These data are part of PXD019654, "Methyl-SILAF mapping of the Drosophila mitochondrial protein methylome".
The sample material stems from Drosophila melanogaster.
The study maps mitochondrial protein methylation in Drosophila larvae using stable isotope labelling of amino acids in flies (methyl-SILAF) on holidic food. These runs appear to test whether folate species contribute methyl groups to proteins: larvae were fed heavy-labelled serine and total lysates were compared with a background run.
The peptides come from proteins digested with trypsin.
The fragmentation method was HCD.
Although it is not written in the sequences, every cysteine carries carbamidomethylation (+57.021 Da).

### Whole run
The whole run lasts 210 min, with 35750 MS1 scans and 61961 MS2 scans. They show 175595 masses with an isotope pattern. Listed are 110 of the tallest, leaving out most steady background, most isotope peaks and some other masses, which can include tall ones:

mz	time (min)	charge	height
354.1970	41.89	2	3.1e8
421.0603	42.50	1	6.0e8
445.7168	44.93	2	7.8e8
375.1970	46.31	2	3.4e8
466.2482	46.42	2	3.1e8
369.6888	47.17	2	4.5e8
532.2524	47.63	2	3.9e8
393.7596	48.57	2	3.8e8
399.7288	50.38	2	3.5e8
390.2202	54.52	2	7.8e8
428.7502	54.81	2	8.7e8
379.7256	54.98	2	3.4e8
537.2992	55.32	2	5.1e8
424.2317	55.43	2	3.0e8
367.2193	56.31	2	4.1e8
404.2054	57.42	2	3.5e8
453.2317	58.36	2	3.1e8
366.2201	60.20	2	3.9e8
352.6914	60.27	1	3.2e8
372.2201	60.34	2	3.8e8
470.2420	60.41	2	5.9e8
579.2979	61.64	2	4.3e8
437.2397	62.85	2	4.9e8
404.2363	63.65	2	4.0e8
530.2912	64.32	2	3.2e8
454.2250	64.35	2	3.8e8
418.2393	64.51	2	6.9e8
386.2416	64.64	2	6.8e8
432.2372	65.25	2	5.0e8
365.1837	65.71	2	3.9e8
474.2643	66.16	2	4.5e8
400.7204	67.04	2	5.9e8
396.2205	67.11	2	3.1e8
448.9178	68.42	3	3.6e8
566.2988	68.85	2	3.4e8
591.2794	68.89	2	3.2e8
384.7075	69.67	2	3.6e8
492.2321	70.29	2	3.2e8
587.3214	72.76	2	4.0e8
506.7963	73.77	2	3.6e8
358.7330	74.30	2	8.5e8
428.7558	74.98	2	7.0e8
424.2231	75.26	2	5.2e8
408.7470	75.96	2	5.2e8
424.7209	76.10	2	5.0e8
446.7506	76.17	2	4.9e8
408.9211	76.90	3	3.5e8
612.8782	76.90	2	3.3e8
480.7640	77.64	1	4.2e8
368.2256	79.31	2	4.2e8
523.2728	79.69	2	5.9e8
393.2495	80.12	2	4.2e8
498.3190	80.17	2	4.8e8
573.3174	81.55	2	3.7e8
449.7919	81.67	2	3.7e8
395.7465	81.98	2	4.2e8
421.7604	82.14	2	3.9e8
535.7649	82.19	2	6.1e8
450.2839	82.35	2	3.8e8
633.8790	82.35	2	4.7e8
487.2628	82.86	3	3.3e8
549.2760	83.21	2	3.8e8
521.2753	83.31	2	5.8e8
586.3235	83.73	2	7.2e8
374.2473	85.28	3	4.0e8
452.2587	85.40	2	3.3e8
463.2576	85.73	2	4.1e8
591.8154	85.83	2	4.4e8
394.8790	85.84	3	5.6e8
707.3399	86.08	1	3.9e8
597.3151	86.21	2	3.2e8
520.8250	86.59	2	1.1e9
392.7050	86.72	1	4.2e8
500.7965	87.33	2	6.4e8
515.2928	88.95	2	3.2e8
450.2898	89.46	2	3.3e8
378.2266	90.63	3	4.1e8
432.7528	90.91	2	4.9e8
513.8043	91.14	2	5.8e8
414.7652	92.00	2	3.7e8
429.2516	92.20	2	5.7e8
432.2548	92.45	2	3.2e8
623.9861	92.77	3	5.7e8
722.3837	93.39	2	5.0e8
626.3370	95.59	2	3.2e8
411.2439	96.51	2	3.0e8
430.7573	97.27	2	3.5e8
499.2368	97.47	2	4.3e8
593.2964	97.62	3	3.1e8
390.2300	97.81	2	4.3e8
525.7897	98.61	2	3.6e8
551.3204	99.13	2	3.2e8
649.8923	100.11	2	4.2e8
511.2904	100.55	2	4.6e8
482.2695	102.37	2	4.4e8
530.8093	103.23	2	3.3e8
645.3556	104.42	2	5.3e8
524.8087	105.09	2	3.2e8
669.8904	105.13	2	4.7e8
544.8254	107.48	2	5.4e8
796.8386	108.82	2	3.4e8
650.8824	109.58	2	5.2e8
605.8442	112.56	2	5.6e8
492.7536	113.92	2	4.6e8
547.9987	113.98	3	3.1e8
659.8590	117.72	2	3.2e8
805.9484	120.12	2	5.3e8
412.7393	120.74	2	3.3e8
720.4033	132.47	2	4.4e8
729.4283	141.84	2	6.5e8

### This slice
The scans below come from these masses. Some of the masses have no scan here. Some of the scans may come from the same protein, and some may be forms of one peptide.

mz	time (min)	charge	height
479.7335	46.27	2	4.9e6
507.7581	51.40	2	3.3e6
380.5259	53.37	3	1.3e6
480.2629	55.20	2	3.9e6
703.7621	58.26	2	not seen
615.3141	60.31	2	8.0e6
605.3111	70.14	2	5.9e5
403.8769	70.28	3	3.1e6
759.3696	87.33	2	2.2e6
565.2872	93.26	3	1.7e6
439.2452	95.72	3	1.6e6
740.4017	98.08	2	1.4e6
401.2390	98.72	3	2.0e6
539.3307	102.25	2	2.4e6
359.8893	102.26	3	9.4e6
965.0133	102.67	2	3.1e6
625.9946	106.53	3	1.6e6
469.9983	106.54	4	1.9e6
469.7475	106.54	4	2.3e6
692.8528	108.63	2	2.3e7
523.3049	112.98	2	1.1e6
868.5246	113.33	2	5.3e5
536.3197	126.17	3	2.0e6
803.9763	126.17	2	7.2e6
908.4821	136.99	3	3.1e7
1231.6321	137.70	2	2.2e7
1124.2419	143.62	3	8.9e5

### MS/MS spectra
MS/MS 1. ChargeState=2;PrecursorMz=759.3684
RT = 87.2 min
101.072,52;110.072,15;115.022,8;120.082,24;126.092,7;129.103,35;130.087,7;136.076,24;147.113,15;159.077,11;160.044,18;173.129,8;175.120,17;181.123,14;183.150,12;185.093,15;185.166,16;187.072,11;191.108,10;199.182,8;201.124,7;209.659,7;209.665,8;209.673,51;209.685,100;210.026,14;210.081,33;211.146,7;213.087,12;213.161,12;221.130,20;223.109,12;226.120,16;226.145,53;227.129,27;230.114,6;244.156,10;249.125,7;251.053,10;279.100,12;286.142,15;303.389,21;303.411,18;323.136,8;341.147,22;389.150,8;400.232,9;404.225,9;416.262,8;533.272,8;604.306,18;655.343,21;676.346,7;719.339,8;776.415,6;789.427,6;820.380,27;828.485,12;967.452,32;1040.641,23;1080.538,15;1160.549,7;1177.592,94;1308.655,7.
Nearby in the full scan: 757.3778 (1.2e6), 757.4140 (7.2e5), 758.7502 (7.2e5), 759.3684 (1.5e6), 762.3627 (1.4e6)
What it could be:
* DPQPLFTDAETQR - near certain
Protein: GH07821p (mRpS22, Q9VAY9)
What each peak is: 101.072 Imm-Q, 120.082 Imm-F, 175.120 y1, 185.093 a2, 213.087 b2, 323.136 b3-18, 341.147 b3, 404.225 y3, 533.272 y4, 604.306 y5, 719.339 y6, 820.380 y7, 967.452 y8, 1080.538 y9, 1160.549 y10-17, 1177.592 y10

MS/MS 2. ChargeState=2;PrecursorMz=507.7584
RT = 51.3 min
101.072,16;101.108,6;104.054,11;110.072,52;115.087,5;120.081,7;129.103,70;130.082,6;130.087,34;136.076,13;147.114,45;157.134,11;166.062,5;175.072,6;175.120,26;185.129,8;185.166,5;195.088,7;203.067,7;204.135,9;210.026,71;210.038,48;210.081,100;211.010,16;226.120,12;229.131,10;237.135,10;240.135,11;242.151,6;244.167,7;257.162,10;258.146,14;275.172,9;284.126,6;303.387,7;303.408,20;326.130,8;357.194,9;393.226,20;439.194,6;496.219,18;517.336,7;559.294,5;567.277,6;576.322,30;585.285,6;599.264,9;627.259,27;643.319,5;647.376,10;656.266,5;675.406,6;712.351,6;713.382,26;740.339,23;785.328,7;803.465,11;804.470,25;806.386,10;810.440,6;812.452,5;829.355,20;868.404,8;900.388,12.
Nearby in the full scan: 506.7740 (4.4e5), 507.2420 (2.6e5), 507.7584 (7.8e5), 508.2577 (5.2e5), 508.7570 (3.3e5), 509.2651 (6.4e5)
What it could be:
* DSVHGMIQK - near certain
Protein: palmitoyl-protein hydrolase (CG18815-RA, C0PV64)
What each peak is: 101.072 Imm-Q, 101.108 Imm-K, 104.054 Imm-M, 110.072 Imm-H, 129.103 y1-18, 130.087 y1-17, 147.114 y1, 175.072 a2, 203.067 b2, 257.162 y2-18, 258.146 y2-17, 275.172 y2, 284.126 b3-18, 326.130 internal-HGM, 357.194 y6^2+, 439.194 b4, 496.219 b5, 559.294 y5-17, 576.322 y5, 599.264 a6, 627.259 b6, 712.351 a7, 713.382 y6, 740.339 b7, 812.452 y7, 868.404 b8

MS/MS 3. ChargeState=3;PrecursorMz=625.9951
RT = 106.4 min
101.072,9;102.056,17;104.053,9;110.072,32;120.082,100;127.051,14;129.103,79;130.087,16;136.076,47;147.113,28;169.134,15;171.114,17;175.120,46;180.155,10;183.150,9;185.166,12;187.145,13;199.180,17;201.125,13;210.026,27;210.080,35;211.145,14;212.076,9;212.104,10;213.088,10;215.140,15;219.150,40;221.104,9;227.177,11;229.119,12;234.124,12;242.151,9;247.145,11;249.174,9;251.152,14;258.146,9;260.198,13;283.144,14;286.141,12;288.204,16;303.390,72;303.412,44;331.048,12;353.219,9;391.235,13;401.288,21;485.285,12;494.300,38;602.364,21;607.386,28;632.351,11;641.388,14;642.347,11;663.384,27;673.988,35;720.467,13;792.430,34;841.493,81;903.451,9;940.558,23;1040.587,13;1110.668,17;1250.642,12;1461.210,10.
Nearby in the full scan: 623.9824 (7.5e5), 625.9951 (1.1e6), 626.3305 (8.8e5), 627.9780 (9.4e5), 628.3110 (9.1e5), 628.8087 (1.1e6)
What it could be:
* VFEHLNESKEFDLLR - near certain
Protein: GH07821p (mRpS22, Q9VAY9)
What each peak is: 102.056 Imm-E, 110.072 Imm-H, 120.082 Imm-F, 175.120 y1, 219.150 a2, 247.145 b2, 288.204 y2, 401.288 y3, 663.384 y5, 792.430 y6, 1250.642 y10

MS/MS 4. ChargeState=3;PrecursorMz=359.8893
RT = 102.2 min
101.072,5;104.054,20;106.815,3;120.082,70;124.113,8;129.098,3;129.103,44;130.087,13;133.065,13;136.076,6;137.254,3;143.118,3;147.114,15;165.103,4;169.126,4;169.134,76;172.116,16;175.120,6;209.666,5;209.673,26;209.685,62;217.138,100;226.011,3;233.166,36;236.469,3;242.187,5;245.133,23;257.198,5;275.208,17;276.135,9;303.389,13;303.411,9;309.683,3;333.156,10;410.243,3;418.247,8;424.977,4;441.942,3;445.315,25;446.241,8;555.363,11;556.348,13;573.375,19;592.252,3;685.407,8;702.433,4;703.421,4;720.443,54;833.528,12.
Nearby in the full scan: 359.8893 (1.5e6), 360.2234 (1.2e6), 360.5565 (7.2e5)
What it could be:
* LMLFQGLKK - near certain
Protein: GH07821p (mRpS22, Q9VAY9)
What each peak is: 101.072 Imm-Q, 104.054 Imm-M, 120.082 Imm-F, 129.103 y1-18, 130.087 y1-17, 147.114 y1, 217.138 a2, 242.187 internal-LK, 245.133 b2, 257.198 y2-18, 275.208 y2, 276.135 internal-FQ, 333.156 internal-FQG, 445.315 y4, 446.241 internal-LFQG, 556.348 y5-17, 573.375 y5, 703.421 y6-17, 720.443 y6, 833.528 y7

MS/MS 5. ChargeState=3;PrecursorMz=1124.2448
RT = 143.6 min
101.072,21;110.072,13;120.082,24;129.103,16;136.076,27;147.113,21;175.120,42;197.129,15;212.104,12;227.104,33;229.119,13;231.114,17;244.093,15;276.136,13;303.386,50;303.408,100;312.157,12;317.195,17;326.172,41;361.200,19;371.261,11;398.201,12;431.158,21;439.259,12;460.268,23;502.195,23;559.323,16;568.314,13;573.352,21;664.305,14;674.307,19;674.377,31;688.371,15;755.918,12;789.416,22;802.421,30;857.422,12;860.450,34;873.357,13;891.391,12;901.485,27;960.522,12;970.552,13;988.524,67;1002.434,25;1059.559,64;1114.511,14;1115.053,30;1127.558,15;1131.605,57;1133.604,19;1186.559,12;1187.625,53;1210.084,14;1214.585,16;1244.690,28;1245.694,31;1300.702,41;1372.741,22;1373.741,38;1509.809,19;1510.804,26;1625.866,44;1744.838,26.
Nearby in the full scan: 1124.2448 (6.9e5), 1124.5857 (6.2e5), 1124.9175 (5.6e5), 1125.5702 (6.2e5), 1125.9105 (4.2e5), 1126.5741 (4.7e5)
What it could be:
* GDYTQVVNHLSMASQLPEVLQASVNDIVWR isolated at M+1 - near certain
Protein: Phosphatidate cytidylyltransferase, mitochondrial (CG33331, Q8INF2)
What each peak is: 101.072 Imm-Q, 110.072 Imm-H, 136.076 Imm-Y, 175.120 y1, 326.172 internal-PEV, 361.200 y2, 439.259 internal-LPEV, 460.268 y3, 573.352 y4, 664.305 b6, 688.371 y5, 755.918 y13-18^2+, 802.421 y6, 901.485 y7, 988.524 y8, 1059.559 y9, 1127.558 b10, 1187.625 y10, 1214.585 b11, 1300.702 y11, 1510.804 y13-18, 1625.866 y14, 1744.838 b16

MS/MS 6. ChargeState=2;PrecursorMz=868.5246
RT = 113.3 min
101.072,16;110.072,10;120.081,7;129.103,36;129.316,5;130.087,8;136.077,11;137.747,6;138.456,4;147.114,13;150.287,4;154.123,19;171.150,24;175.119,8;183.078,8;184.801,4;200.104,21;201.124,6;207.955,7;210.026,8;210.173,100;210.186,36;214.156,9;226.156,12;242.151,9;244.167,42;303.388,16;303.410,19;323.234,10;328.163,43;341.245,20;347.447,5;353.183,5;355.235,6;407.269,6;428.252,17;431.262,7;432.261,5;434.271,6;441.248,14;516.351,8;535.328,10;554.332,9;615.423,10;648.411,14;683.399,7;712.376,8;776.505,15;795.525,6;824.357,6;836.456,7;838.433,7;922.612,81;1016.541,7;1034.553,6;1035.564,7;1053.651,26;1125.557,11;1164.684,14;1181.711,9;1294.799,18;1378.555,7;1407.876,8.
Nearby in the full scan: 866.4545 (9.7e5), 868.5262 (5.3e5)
What it could be:
* AQQILQMPPIVQIKK isolated at M+1 - near certain
Protein: GH07821p (mRpS22, Q9VAY9)
What each peak is: 101.072 Imm-Q, 129.103 y1-18, 130.087 y1-17, 147.114 y1, 183.078 b2-17, 200.104 b2, 328.163 b3, 355.235 internal-QIL, 407.269 internal-PPIV, 441.248 b4, 516.351 y4, 535.328 internal-PPIVQ, 554.332 b5, 615.423 y5, 648.411 internal-PPIVQI, 922.612 y8, 1053.651 y9, 1164.684 y10-17, 1181.711 y10, 1294.799 y11, 1407.876 y12

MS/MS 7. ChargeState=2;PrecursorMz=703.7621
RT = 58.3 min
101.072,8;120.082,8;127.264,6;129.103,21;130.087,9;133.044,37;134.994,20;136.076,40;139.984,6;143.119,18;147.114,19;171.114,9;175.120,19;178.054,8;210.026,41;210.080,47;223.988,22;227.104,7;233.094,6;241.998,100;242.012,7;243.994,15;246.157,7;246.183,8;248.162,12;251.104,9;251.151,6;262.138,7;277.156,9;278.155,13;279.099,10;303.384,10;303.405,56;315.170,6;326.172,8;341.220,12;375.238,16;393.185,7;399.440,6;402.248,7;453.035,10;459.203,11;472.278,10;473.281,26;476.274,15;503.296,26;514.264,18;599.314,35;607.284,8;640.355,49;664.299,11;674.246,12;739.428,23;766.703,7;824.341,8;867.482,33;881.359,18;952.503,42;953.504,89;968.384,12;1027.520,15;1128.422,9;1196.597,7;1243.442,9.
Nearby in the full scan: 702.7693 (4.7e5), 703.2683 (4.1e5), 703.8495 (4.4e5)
What it could be:
* YDCSGCGDVDMK - very likely
Protein: Tripeptidyl-peptidase 2 (TppII, Q9V6K1)
What each peak is: 129.103 y1-18, 130.087 y1-17, 133.044 Imm-C(cam), 136.076 Imm-Y, 147.114 y1, 251.104 a2, 278.155 y2, 279.099 b2, 393.185 y3, 607.284 y5, 664.299 y6, 824.341 y7, 881.359 y8, 968.384 y9, 1128.422 y10, 1243.442 y11

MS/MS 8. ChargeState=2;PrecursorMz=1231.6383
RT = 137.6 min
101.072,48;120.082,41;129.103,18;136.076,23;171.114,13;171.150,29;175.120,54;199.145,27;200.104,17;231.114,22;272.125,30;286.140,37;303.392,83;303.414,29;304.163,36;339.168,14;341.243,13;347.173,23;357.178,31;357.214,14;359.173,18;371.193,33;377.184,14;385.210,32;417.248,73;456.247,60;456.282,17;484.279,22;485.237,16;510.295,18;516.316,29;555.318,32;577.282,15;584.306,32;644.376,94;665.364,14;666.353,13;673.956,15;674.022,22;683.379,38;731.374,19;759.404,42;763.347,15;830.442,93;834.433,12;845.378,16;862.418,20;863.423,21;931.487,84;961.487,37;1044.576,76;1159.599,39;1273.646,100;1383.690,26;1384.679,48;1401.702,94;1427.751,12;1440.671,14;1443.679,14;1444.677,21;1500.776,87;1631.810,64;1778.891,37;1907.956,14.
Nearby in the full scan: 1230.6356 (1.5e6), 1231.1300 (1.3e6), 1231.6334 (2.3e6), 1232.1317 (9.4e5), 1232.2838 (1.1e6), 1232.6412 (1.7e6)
What it could be: not identified
Part of the spectrum fits: VVGDLAQFMVQNDLTADQVLER (2+, m/z 1231.13): 175.120 y1, 199.145 b2, 304.163 y2, 371.193 b4, 417.248 y3, 484.279 b5, 516.316 y4, 555.318 b6, 644.376 y5, 759.404 y6, 830.442 b8, 931.487 y8, 961.487 b9, 1159.599 y10, 1273.646 y11, 1401.702 y12, 1631.810 b15

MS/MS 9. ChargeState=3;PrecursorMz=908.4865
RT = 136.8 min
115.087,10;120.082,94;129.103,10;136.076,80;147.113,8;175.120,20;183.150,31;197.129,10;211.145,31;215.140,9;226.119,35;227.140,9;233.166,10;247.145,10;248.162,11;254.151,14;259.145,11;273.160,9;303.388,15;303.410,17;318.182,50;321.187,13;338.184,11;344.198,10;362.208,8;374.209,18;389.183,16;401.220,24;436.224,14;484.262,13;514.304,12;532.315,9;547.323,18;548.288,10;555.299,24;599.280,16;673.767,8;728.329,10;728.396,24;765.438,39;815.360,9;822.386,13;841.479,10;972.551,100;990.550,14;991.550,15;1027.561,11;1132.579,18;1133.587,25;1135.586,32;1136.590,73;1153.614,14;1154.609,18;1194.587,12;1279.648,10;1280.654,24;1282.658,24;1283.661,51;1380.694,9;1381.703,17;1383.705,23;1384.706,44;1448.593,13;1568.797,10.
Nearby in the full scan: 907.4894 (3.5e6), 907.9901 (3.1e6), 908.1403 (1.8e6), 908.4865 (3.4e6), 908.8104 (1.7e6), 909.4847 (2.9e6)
What it could be:
* VGNGNNLRPPPGTVVDLVFCVRDAR isolated at M+1 - toss-up
Protein: Phosphatidate cytidylyltransferase, mitochondrial (CG33331, Q8INF2), if the peptide is right
What each peak is: 120.082 Imm-F, 129.103 a2, 175.120 y1, 259.145 y4^2+, 728.396 b15-17^2+, 1027.561 y18^2+, 1132.579 y20-17^2+, 1135.586 y9, 1136.590 y9 iso1, 1283.661 y23^2+

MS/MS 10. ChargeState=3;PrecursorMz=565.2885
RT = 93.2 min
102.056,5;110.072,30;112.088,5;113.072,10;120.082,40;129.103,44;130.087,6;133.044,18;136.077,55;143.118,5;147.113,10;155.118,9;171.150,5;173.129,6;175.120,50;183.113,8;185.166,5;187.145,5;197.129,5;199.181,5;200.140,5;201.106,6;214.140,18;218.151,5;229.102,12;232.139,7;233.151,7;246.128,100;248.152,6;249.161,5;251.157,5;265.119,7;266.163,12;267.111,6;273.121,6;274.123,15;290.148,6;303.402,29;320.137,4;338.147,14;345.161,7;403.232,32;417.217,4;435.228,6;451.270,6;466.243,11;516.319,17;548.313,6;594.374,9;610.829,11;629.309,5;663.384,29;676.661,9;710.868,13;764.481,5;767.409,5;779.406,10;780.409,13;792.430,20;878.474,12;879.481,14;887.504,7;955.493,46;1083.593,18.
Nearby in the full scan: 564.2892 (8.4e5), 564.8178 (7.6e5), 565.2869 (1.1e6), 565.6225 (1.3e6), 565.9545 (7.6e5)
What it could be:
* CLAEHKYEFILDR - near certain
Protein: GH07821p (mRpS22, Q9VAY9)
What each peak is: 102.056 Imm-E, 110.072 Imm-H, 112.088 Imm-R-17, 120.082 Imm-F, 133.044 a1, 136.077 Imm-Y, 175.120 y1, 246.128 a2, 266.163 internal-HK, 267.111 internal-EH, 273.121 y2-17, 274.123 b2, 290.148 y2, 320.137 internal-AEH-18, 338.147 internal-AEH, 345.161 b3, 403.232 y3, 466.243 internal-AEHK, 516.319 y4, 610.829 y9^2+, 663.384 y5, 710.868 y11^2+, 767.409 y12^2+, 792.430 y6, 955.493 y7, 1083.593 y8

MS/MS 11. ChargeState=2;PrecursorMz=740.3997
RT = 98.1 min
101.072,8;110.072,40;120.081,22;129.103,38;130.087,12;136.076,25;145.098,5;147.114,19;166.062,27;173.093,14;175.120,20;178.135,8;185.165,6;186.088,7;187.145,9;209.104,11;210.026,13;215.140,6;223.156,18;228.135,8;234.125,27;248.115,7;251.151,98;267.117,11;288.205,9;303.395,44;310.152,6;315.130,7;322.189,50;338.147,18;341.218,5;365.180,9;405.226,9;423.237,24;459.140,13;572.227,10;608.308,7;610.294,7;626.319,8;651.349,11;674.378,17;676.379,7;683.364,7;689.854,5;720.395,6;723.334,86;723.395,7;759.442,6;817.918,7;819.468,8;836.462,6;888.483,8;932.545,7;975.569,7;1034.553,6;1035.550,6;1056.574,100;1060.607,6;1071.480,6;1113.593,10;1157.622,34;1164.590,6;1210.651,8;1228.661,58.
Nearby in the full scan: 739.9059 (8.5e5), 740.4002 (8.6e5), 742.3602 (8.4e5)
What it could be:
* LHATPAESALAELR isolated at M+1 - very likely
Protein: GH07821p (mRpS22, Q9VAY9)
What each peak is: 110.072 Imm-H, 145.098 internal-AT-28, 173.093 internal-AT, 175.120 y1, 209.104 internal-HA, 223.156 a2, 251.151 b2, 288.205 y2, 310.152 internal-HAT, 322.189 b3, 405.226 b4-18, 423.237 b4, 683.364 y13^2+, 759.442 y7, 888.483 y8, 1056.574 y10, 1157.622 y11, 1210.651 y12-18, 1228.661 y12

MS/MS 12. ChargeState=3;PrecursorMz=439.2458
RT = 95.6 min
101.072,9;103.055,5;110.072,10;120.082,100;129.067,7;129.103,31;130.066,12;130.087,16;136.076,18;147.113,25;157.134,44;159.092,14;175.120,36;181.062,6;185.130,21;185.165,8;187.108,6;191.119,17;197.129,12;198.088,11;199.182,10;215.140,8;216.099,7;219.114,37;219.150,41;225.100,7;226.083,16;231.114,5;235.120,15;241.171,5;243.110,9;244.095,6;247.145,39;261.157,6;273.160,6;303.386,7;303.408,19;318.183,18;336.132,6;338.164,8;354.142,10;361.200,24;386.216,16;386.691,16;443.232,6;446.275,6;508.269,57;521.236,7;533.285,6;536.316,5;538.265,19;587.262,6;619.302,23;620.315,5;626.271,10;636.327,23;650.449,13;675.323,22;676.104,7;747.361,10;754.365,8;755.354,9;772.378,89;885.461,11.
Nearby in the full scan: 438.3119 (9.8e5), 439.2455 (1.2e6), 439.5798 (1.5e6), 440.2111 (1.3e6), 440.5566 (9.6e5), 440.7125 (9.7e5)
What it could be:
* LAFVLPHNNYK - near certain
Protein: Venom dipeptidyl peptidase 4 (ome, A2RVG6)
What each peak is: 110.072 Imm-H, 120.082 Imm-F, 129.103 y1-18, 130.087 y1-17, 136.076 Imm-Y, 147.113 y1, 157.134 a2, 185.130 b2, 318.183 internal-AFV, 338.164 y5^2+, 386.691 y6^2+, 443.232 y7^2+, 521.236 y4-17, 538.265 y4, 626.271 internal-PHNNY, 675.323 y5, 755.354 y6-17, 772.378 y6, 885.461 y7

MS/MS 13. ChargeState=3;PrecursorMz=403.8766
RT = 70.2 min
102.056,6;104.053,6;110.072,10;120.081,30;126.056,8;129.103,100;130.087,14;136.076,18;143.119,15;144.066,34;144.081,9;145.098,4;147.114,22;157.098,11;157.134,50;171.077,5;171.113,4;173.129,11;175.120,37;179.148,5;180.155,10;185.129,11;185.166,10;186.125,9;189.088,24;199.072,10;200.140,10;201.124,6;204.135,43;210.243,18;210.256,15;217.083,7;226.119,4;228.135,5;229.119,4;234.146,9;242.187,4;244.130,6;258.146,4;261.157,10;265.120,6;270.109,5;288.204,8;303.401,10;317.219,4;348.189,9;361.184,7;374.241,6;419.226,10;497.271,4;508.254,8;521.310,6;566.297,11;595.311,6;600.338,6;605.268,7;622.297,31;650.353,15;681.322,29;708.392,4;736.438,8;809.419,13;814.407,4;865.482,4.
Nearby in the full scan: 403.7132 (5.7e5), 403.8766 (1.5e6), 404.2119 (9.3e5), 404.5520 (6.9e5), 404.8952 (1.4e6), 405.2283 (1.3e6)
What it could be:
* DTALKDFANSK - near certain
Protein: GH07821p (mRpS22, Q9VAY9)
What each peak is: 120.081 Imm-F, 129.103 y1-18, 130.087 y1-17, 147.114 y1, 189.088 a2, 199.072 b2-18, 217.083 b2, 234.146 y2, 270.109 b3-18, 348.189 y3, 419.226 y4, 497.271 y9^2+, 566.297 y5, 681.322 y6, 809.419 y7

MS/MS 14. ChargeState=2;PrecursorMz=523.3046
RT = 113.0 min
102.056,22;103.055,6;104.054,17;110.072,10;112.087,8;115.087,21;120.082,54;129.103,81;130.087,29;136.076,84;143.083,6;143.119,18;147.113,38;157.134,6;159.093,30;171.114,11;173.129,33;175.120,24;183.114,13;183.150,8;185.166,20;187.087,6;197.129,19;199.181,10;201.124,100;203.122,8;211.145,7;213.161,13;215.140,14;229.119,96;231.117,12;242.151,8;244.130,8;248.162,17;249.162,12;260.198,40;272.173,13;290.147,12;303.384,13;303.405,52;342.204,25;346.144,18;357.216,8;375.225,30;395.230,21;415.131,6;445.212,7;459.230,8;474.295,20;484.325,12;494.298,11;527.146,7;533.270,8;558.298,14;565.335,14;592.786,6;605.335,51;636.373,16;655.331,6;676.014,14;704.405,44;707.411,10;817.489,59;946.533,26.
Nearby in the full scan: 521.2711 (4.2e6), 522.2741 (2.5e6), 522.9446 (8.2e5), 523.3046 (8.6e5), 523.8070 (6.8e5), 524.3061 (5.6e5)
What it could be:
* VELVMVDLK - near certain
Protein: Venom dipeptidyl peptidase 4 (ome, A2RVG6)
What each peak is: 102.056 Imm-E, 104.054 Imm-M, 129.103 y1-18, 130.087 y1-17, 147.113 y1, 185.166 internal-LV-28, 201.124 a2, 203.122 internal-VM-28, 213.161 internal-LV, 229.119 b2, 231.117 internal-VM, 260.198 y2, 342.204 b3, 346.144 internal-MVD, 357.216 y3-18, 375.225 y3, 445.212 internal-VMVD, 459.230 internal-MVDL, 474.295 y4, 605.335 y5, 704.405 y6, 817.489 y7, 946.533 y8

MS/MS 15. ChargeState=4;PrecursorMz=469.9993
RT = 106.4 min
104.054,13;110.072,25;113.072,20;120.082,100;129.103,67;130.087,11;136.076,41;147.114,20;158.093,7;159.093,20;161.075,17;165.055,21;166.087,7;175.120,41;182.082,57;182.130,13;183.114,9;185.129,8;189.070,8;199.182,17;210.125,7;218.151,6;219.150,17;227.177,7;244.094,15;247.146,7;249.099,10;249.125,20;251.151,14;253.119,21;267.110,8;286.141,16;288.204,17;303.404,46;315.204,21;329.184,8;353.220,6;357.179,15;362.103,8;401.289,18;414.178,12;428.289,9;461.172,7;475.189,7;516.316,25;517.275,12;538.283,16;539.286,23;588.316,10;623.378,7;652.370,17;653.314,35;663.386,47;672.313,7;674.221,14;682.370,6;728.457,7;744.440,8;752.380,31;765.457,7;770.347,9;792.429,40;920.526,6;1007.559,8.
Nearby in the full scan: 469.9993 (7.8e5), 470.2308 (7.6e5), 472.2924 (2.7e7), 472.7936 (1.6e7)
What it could be:
* VFEHLNESKEFDLLR isolated at M+1 - near certain
Protein: GH07821p (mRpS22, Q9VAY9)
What each peak is: 110.072 Imm-H, 120.082 Imm-F, 158.093 y1-17, 175.120 y1, 219.150 a2, 247.146 b2, 288.204 y2, 357.179 internal-LNE, 401.289 y3, 414.178 internal-FEH, 516.316 y4, 663.386 y5, 682.370 y11^2+, 792.429 y6, 920.526 y7, 1007.559 y8

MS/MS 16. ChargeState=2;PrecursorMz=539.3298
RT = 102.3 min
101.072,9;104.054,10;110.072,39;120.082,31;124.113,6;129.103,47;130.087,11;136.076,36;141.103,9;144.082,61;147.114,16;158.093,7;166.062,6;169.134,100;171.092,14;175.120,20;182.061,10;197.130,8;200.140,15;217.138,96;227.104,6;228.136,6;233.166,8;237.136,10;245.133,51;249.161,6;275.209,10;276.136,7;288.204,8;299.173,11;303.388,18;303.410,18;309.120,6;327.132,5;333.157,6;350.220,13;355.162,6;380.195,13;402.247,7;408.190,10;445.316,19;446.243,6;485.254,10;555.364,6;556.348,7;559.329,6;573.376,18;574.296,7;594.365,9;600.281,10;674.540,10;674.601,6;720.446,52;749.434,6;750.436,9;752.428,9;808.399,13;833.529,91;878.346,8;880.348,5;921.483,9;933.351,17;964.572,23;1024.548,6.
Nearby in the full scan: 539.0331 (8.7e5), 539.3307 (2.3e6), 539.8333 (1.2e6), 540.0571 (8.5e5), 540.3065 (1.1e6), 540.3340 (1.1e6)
The same neutral mass as scan 4, at another charge and at about the same time. Recurring here: that scan's b2, y1, y2, y4, y5, y6 and y7.
What it could be:
* LMLFQGLKK - near certain
Protein: GH07821p (mRpS22, Q9VAY9)
What each peak is: 101.072 Imm-Q, 104.054 Imm-M, 120.082 Imm-F, 129.103 y1-18, 130.087 y1-17, 147.114 y1, 217.138 a2, 245.133 b2, 275.209 y2, 299.173 internal-QGL, 333.157 internal-FQG, 445.316 y4, 446.243 internal-LFQG, 556.348 y5-17, 573.376 y5, 720.446 y6, 833.529 y7, 964.572 y8

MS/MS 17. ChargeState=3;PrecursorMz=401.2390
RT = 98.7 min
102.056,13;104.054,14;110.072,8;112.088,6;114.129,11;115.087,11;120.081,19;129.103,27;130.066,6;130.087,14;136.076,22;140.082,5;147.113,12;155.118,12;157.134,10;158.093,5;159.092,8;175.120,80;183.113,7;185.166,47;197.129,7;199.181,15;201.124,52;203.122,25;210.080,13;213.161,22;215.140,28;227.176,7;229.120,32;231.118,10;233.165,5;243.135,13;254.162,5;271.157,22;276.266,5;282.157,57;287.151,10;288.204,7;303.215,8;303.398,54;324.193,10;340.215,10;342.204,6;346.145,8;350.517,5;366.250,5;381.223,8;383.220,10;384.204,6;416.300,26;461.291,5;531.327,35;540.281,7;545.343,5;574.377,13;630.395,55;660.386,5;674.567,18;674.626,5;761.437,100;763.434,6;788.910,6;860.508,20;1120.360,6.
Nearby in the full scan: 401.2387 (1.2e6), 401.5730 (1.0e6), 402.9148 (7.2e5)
Against scan 14, this peptide measures about 156.10 Da heavier. Shared peaks include that scan's b2 and b3. Shifted by that mass: that scan's y1 to 303.215 (y2 here), y2 to 416.300 (y3 here), y3 to 531.327 (y4 here), y4 to 630.395 (y5 here), y5 to 761.437 (y6 here).
What it could be:
* VELVMVDLKR - near certain
Protein: Venom dipeptidyl peptidase 4 (ome, A2RVG6)
What each peak is: 102.056 Imm-E, 104.054 Imm-M, 112.088 Imm-R-17, 158.093 y1-17, 175.120 y1, 185.166 internal-LV-28, 201.124 a2, 203.122 internal-VM-28, 213.161 internal-LV, 215.140 internal-EL-28, 229.120 b2, 231.118 internal-VM, 243.135 internal-EL, 303.215 y2, 324.193 b3-18, 342.204 b3, 346.145 internal-MVD, 381.223 y6^2+, 416.300 y3, 531.327 y4, 630.395 y5, 761.437 y6, 860.508 y7

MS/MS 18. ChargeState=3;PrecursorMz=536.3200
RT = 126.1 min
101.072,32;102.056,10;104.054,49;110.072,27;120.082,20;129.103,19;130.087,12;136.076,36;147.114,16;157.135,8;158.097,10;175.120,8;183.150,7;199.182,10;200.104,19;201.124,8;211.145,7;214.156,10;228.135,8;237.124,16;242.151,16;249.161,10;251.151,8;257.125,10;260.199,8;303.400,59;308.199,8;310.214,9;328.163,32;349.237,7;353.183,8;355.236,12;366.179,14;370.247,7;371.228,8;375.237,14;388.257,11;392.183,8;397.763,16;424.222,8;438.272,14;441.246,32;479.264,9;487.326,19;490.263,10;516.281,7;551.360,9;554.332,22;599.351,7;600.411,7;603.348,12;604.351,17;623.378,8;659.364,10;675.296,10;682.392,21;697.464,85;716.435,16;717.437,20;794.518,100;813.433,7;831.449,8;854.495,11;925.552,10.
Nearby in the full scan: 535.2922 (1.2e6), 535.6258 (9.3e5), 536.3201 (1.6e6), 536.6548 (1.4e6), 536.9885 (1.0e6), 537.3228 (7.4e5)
What it could be:
* AQQILQMPPIVQIK - near certain
Protein: GH07821p (mRpS22, Q9VAY9)
What each peak is: 101.072 Imm-Q, 104.054 Imm-M, 129.103 y1-18, 130.087 y1-17, 147.114 y1, 183.150 internal-PI-28, 200.104 b2, 211.145 internal-PI, 214.156 internal-QI-28, 228.135 internal-VQ, 242.151 internal-QI, 257.125 internal-QQ, 260.199 y2, 308.199 internal-PPI, 310.214 internal-PIV, 328.163 b3, 349.237 y6^2+, 355.236 internal-QIL, 370.247 y3-18, 371.228 y3-17, 388.257 y3, 397.763 y7^2+, 424.222 b4-17, 438.272 internal-PIVQ, 441.246 b4, 487.326 y4, 551.360 internal-PIVQI, 554.332 b5, 600.411 y5, 682.392 b6, 697.464 y6, 794.518 y7, 813.433 b7, 925.552 y8
Further peaks fit a co-eluting peptide: GSTYLDLHILDISR (3+, m/z 534.96): 175.120 y1, 375.237 y3, 490.263 y4, 603.348 y5, 716.435 y6

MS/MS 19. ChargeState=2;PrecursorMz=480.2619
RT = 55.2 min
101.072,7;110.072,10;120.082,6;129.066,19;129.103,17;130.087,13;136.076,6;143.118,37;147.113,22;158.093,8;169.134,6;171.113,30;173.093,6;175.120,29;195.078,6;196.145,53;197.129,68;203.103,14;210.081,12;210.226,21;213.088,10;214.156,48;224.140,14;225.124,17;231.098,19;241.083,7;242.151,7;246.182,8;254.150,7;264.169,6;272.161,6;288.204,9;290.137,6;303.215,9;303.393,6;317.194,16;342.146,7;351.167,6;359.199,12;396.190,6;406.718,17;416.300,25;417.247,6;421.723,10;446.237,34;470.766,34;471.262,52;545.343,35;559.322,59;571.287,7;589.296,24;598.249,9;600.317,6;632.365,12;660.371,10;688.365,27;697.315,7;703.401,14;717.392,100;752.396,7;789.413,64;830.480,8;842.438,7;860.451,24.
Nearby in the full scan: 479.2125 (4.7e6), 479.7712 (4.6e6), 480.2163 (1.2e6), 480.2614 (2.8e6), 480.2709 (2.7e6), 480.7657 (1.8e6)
What it could be:
* LTGELAEAR - likely
* LGTELAEAR - long shot
The peaks leave doubt about the order of one residue pair.
Protein: Uncharacterized protein, isoform B (CG15165, M9NDT0), if the peptide is right
What each peak is (top candidate): 158.093 y1-17, 175.120 y1, 197.129 b2-18, 254.150 b3-18, 272.161 b3, 446.237 y4, 471.262 parent-18^2+, 559.322 y5, 688.365 y6
Further peaks fit a co-eluting peptide: QIGDELRK (2+, m/z 479.77): 147.113 y1, 242.151 b2, 303.215 y2, 416.300 y3, 545.343 y4, 660.371 y5, 717.392 y6, 830.480 y7

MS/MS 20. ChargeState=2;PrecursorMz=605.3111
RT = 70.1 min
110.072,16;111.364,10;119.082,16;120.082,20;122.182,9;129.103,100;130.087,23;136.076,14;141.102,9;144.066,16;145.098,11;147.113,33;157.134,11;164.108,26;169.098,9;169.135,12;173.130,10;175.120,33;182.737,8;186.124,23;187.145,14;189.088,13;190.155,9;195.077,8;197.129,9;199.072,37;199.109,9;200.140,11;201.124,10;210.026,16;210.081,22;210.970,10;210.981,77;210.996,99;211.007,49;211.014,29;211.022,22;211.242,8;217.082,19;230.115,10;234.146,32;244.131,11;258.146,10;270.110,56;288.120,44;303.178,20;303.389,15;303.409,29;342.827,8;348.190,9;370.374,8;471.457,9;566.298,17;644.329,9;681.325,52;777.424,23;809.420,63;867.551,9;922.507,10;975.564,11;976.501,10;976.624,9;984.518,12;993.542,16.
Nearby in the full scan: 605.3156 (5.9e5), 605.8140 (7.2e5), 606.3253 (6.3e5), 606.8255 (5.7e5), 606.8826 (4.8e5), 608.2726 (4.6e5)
Same neutral mass as scan 13, at another charge and at about the same time. Shared peaks include scan 13's b2, y1, y2, y3, y5, y6 and y7.
What it could be:
* DTALKDFANSK - near certain
Protein: GH07821p (mRpS22, Q9VAY9)
What each peak is: 120.082 Imm-F, 129.103 y1-18, 130.087 y1-17, 147.113 y1, 189.088 a2, 199.072 b2-18, 217.082 b2, 234.146 y2, 270.110 b3-18, 288.120 b3, 348.190 y3, 566.298 y5, 644.329 b6, 681.325 y6, 809.420 y7, 922.507 y8, 993.542 y9

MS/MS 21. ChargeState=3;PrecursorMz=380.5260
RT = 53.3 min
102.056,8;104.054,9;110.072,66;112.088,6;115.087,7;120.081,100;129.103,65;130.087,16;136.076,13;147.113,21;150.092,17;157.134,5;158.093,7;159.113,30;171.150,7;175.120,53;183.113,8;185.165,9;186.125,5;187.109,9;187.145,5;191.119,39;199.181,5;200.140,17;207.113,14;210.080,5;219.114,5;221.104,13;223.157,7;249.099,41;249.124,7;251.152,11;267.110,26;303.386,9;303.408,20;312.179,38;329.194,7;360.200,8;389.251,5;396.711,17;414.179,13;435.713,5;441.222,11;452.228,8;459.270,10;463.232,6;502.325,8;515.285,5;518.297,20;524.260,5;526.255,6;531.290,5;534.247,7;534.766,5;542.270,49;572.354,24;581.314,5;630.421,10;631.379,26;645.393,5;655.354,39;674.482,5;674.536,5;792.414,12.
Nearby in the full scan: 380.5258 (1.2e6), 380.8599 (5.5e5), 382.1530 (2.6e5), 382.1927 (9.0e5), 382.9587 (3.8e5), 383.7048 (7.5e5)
What it could be:
* AFEHLTEHR - near certain
Protein: Tripeptidyl-peptidase 2 (TppII, Q9V6K1)
What each peak is: 102.056 Imm-E, 110.072 Imm-H, 112.088 Imm-R-17, 120.081 Imm-F, 158.093 y1-17, 175.120 y1, 191.119 a2, 219.114 b2, 223.157 internal-HL-28, 249.099 internal-EH-18, 251.152 internal-HL, 267.110 internal-EH, 312.179 y2, 396.711 y6^2+, 414.179 internal-FEH, 441.222 y3, 452.228 y7-18^2+, 524.260 y4-18, 526.255 y8-17^2+, 534.766 y8^2+, 542.270 y4, 655.354 y5, 792.414 y6

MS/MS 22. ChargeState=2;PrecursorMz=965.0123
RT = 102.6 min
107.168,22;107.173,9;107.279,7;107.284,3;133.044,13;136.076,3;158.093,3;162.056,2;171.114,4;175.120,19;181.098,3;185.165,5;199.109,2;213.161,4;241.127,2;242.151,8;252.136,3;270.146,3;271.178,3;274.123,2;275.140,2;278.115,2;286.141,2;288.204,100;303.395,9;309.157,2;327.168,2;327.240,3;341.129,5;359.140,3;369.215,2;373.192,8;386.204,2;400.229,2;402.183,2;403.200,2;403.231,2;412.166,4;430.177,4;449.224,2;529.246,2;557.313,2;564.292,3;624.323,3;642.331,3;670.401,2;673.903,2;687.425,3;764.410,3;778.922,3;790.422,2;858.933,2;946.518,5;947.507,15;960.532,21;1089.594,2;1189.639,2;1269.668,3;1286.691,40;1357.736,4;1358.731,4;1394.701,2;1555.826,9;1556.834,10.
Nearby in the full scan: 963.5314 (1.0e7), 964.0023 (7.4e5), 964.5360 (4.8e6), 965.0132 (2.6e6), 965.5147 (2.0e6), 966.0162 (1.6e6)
What it could be:
* VICPTAPTQPVSLNAGFR isolated at M+1 - near certain
Protein: palmitoyl-protein hydrolase (CG18815-RA, C0PV64)
What each peak is: 133.044 Imm-C(cam), 158.093 y1-17, 175.120 y1, 185.165 a2, 213.161 b2, 252.136 internal-PTA-18, 270.146 internal-PTA, 309.157 internal-PTQ-18, 327.168 internal-PTQ, 341.129 internal-CPT-18, 359.140 internal-CPT, 373.192 b3, 386.204 internal-SLNA, 430.177 internal-CPTA, 564.292 y5, 624.323 b6-18, 642.331 b6, 764.410 y7, 960.532 y9, 1189.639 y11, 1269.668 y12-17, 1286.691 y12, 1357.736 y13, 1358.731 y13 iso1, 1555.826 y15, 1556.834 y15 iso1

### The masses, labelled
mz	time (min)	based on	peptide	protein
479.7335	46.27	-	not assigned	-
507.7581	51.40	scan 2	DSVHGMIQK	palmitoyl-protein hydrolase (C0PV64)
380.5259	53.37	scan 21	AFEHLTEHR	TppII
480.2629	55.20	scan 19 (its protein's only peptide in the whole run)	LTGELAEAR (uncertain)	Uncharacterized protein, isoform B (M9NDT0), if the peptide is right (rests on one peptide)
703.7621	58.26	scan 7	YDCSGCGDVDMK	TppII
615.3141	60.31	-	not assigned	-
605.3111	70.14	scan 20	DTALKDFANSK	mRpS22
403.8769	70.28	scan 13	DTALKDFANSK	mRpS22
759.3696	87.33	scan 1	DPQPLFTDAETQR	mRpS22
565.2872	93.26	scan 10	CLAEHKYEFILDR	mRpS22
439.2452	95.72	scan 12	LAFVLPHNNYK	ome
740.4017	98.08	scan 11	LHATPAESALAELR isolated at M+1	mRpS22
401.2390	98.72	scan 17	VELVMVDLKR	ome
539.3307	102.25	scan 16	LMLFQGLKK	mRpS22
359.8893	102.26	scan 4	LMLFQGLKK	mRpS22
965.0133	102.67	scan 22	VICPTAPTQPVSLNAGFR isolated at M+1	palmitoyl-protein hydrolase (C0PV64)
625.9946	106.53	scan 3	VFEHLNESKEFDLLR	mRpS22
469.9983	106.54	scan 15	VFEHLNESKEFDLLR isolated at M+1	mRpS22
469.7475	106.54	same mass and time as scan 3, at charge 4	VFEHLNESKEFDLLR	mRpS22
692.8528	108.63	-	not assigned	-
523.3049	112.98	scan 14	VELVMVDLK	ome
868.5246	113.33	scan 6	AQQILQMPPIVQIKK isolated at M+1	mRpS22
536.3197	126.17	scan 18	AQQILQMPPIVQIK	mRpS22
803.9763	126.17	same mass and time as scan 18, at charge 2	AQQILQMPPIVQIK	mRpS22
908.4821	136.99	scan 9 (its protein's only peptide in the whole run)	VGNGNNLRPPPGTVVDLVFCVRDAR isolated at M+1 (only a guess)	CG33331, if the peptide is right (rests on one peptide)
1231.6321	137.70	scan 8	not assigned	-
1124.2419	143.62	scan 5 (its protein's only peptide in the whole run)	GDYTQVVNHLSMASQLPEVLQASVNDIVWR isolated at M+1	CG33331 (rests on one peptide)

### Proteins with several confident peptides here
- Scans 1, 3, 4, 6, 10, 11, 13, 15, 16, 18 and 20: 8 peptides of GH07821p (mRpS22, Q9VAY9). These scans cover residues 38-50, 95-109, 118-128, 192-204, 223-237, 298-311 and 378-386 of its 393 residues.
- Scans 2 and 22: 2 peptides of palmitoyl-protein hydrolase (CG18815-RA, C0PV64). These scans cover residues 44-61 and 87-95 of its 279 residues.
- Scans 7 and 21: 2 peptides of Tripeptidyl-peptidase 2 (TppII, Q9V6K1). These scans cover residues 156-167 and 607-615 of its 1441 residues.
- Scans 12, 14 and 17: 3 peptides of Venom dipeptidyl peptidase 4 (ome, A2RVG6). These scans cover residues 529-538 and 624-634 of its 1040 residues.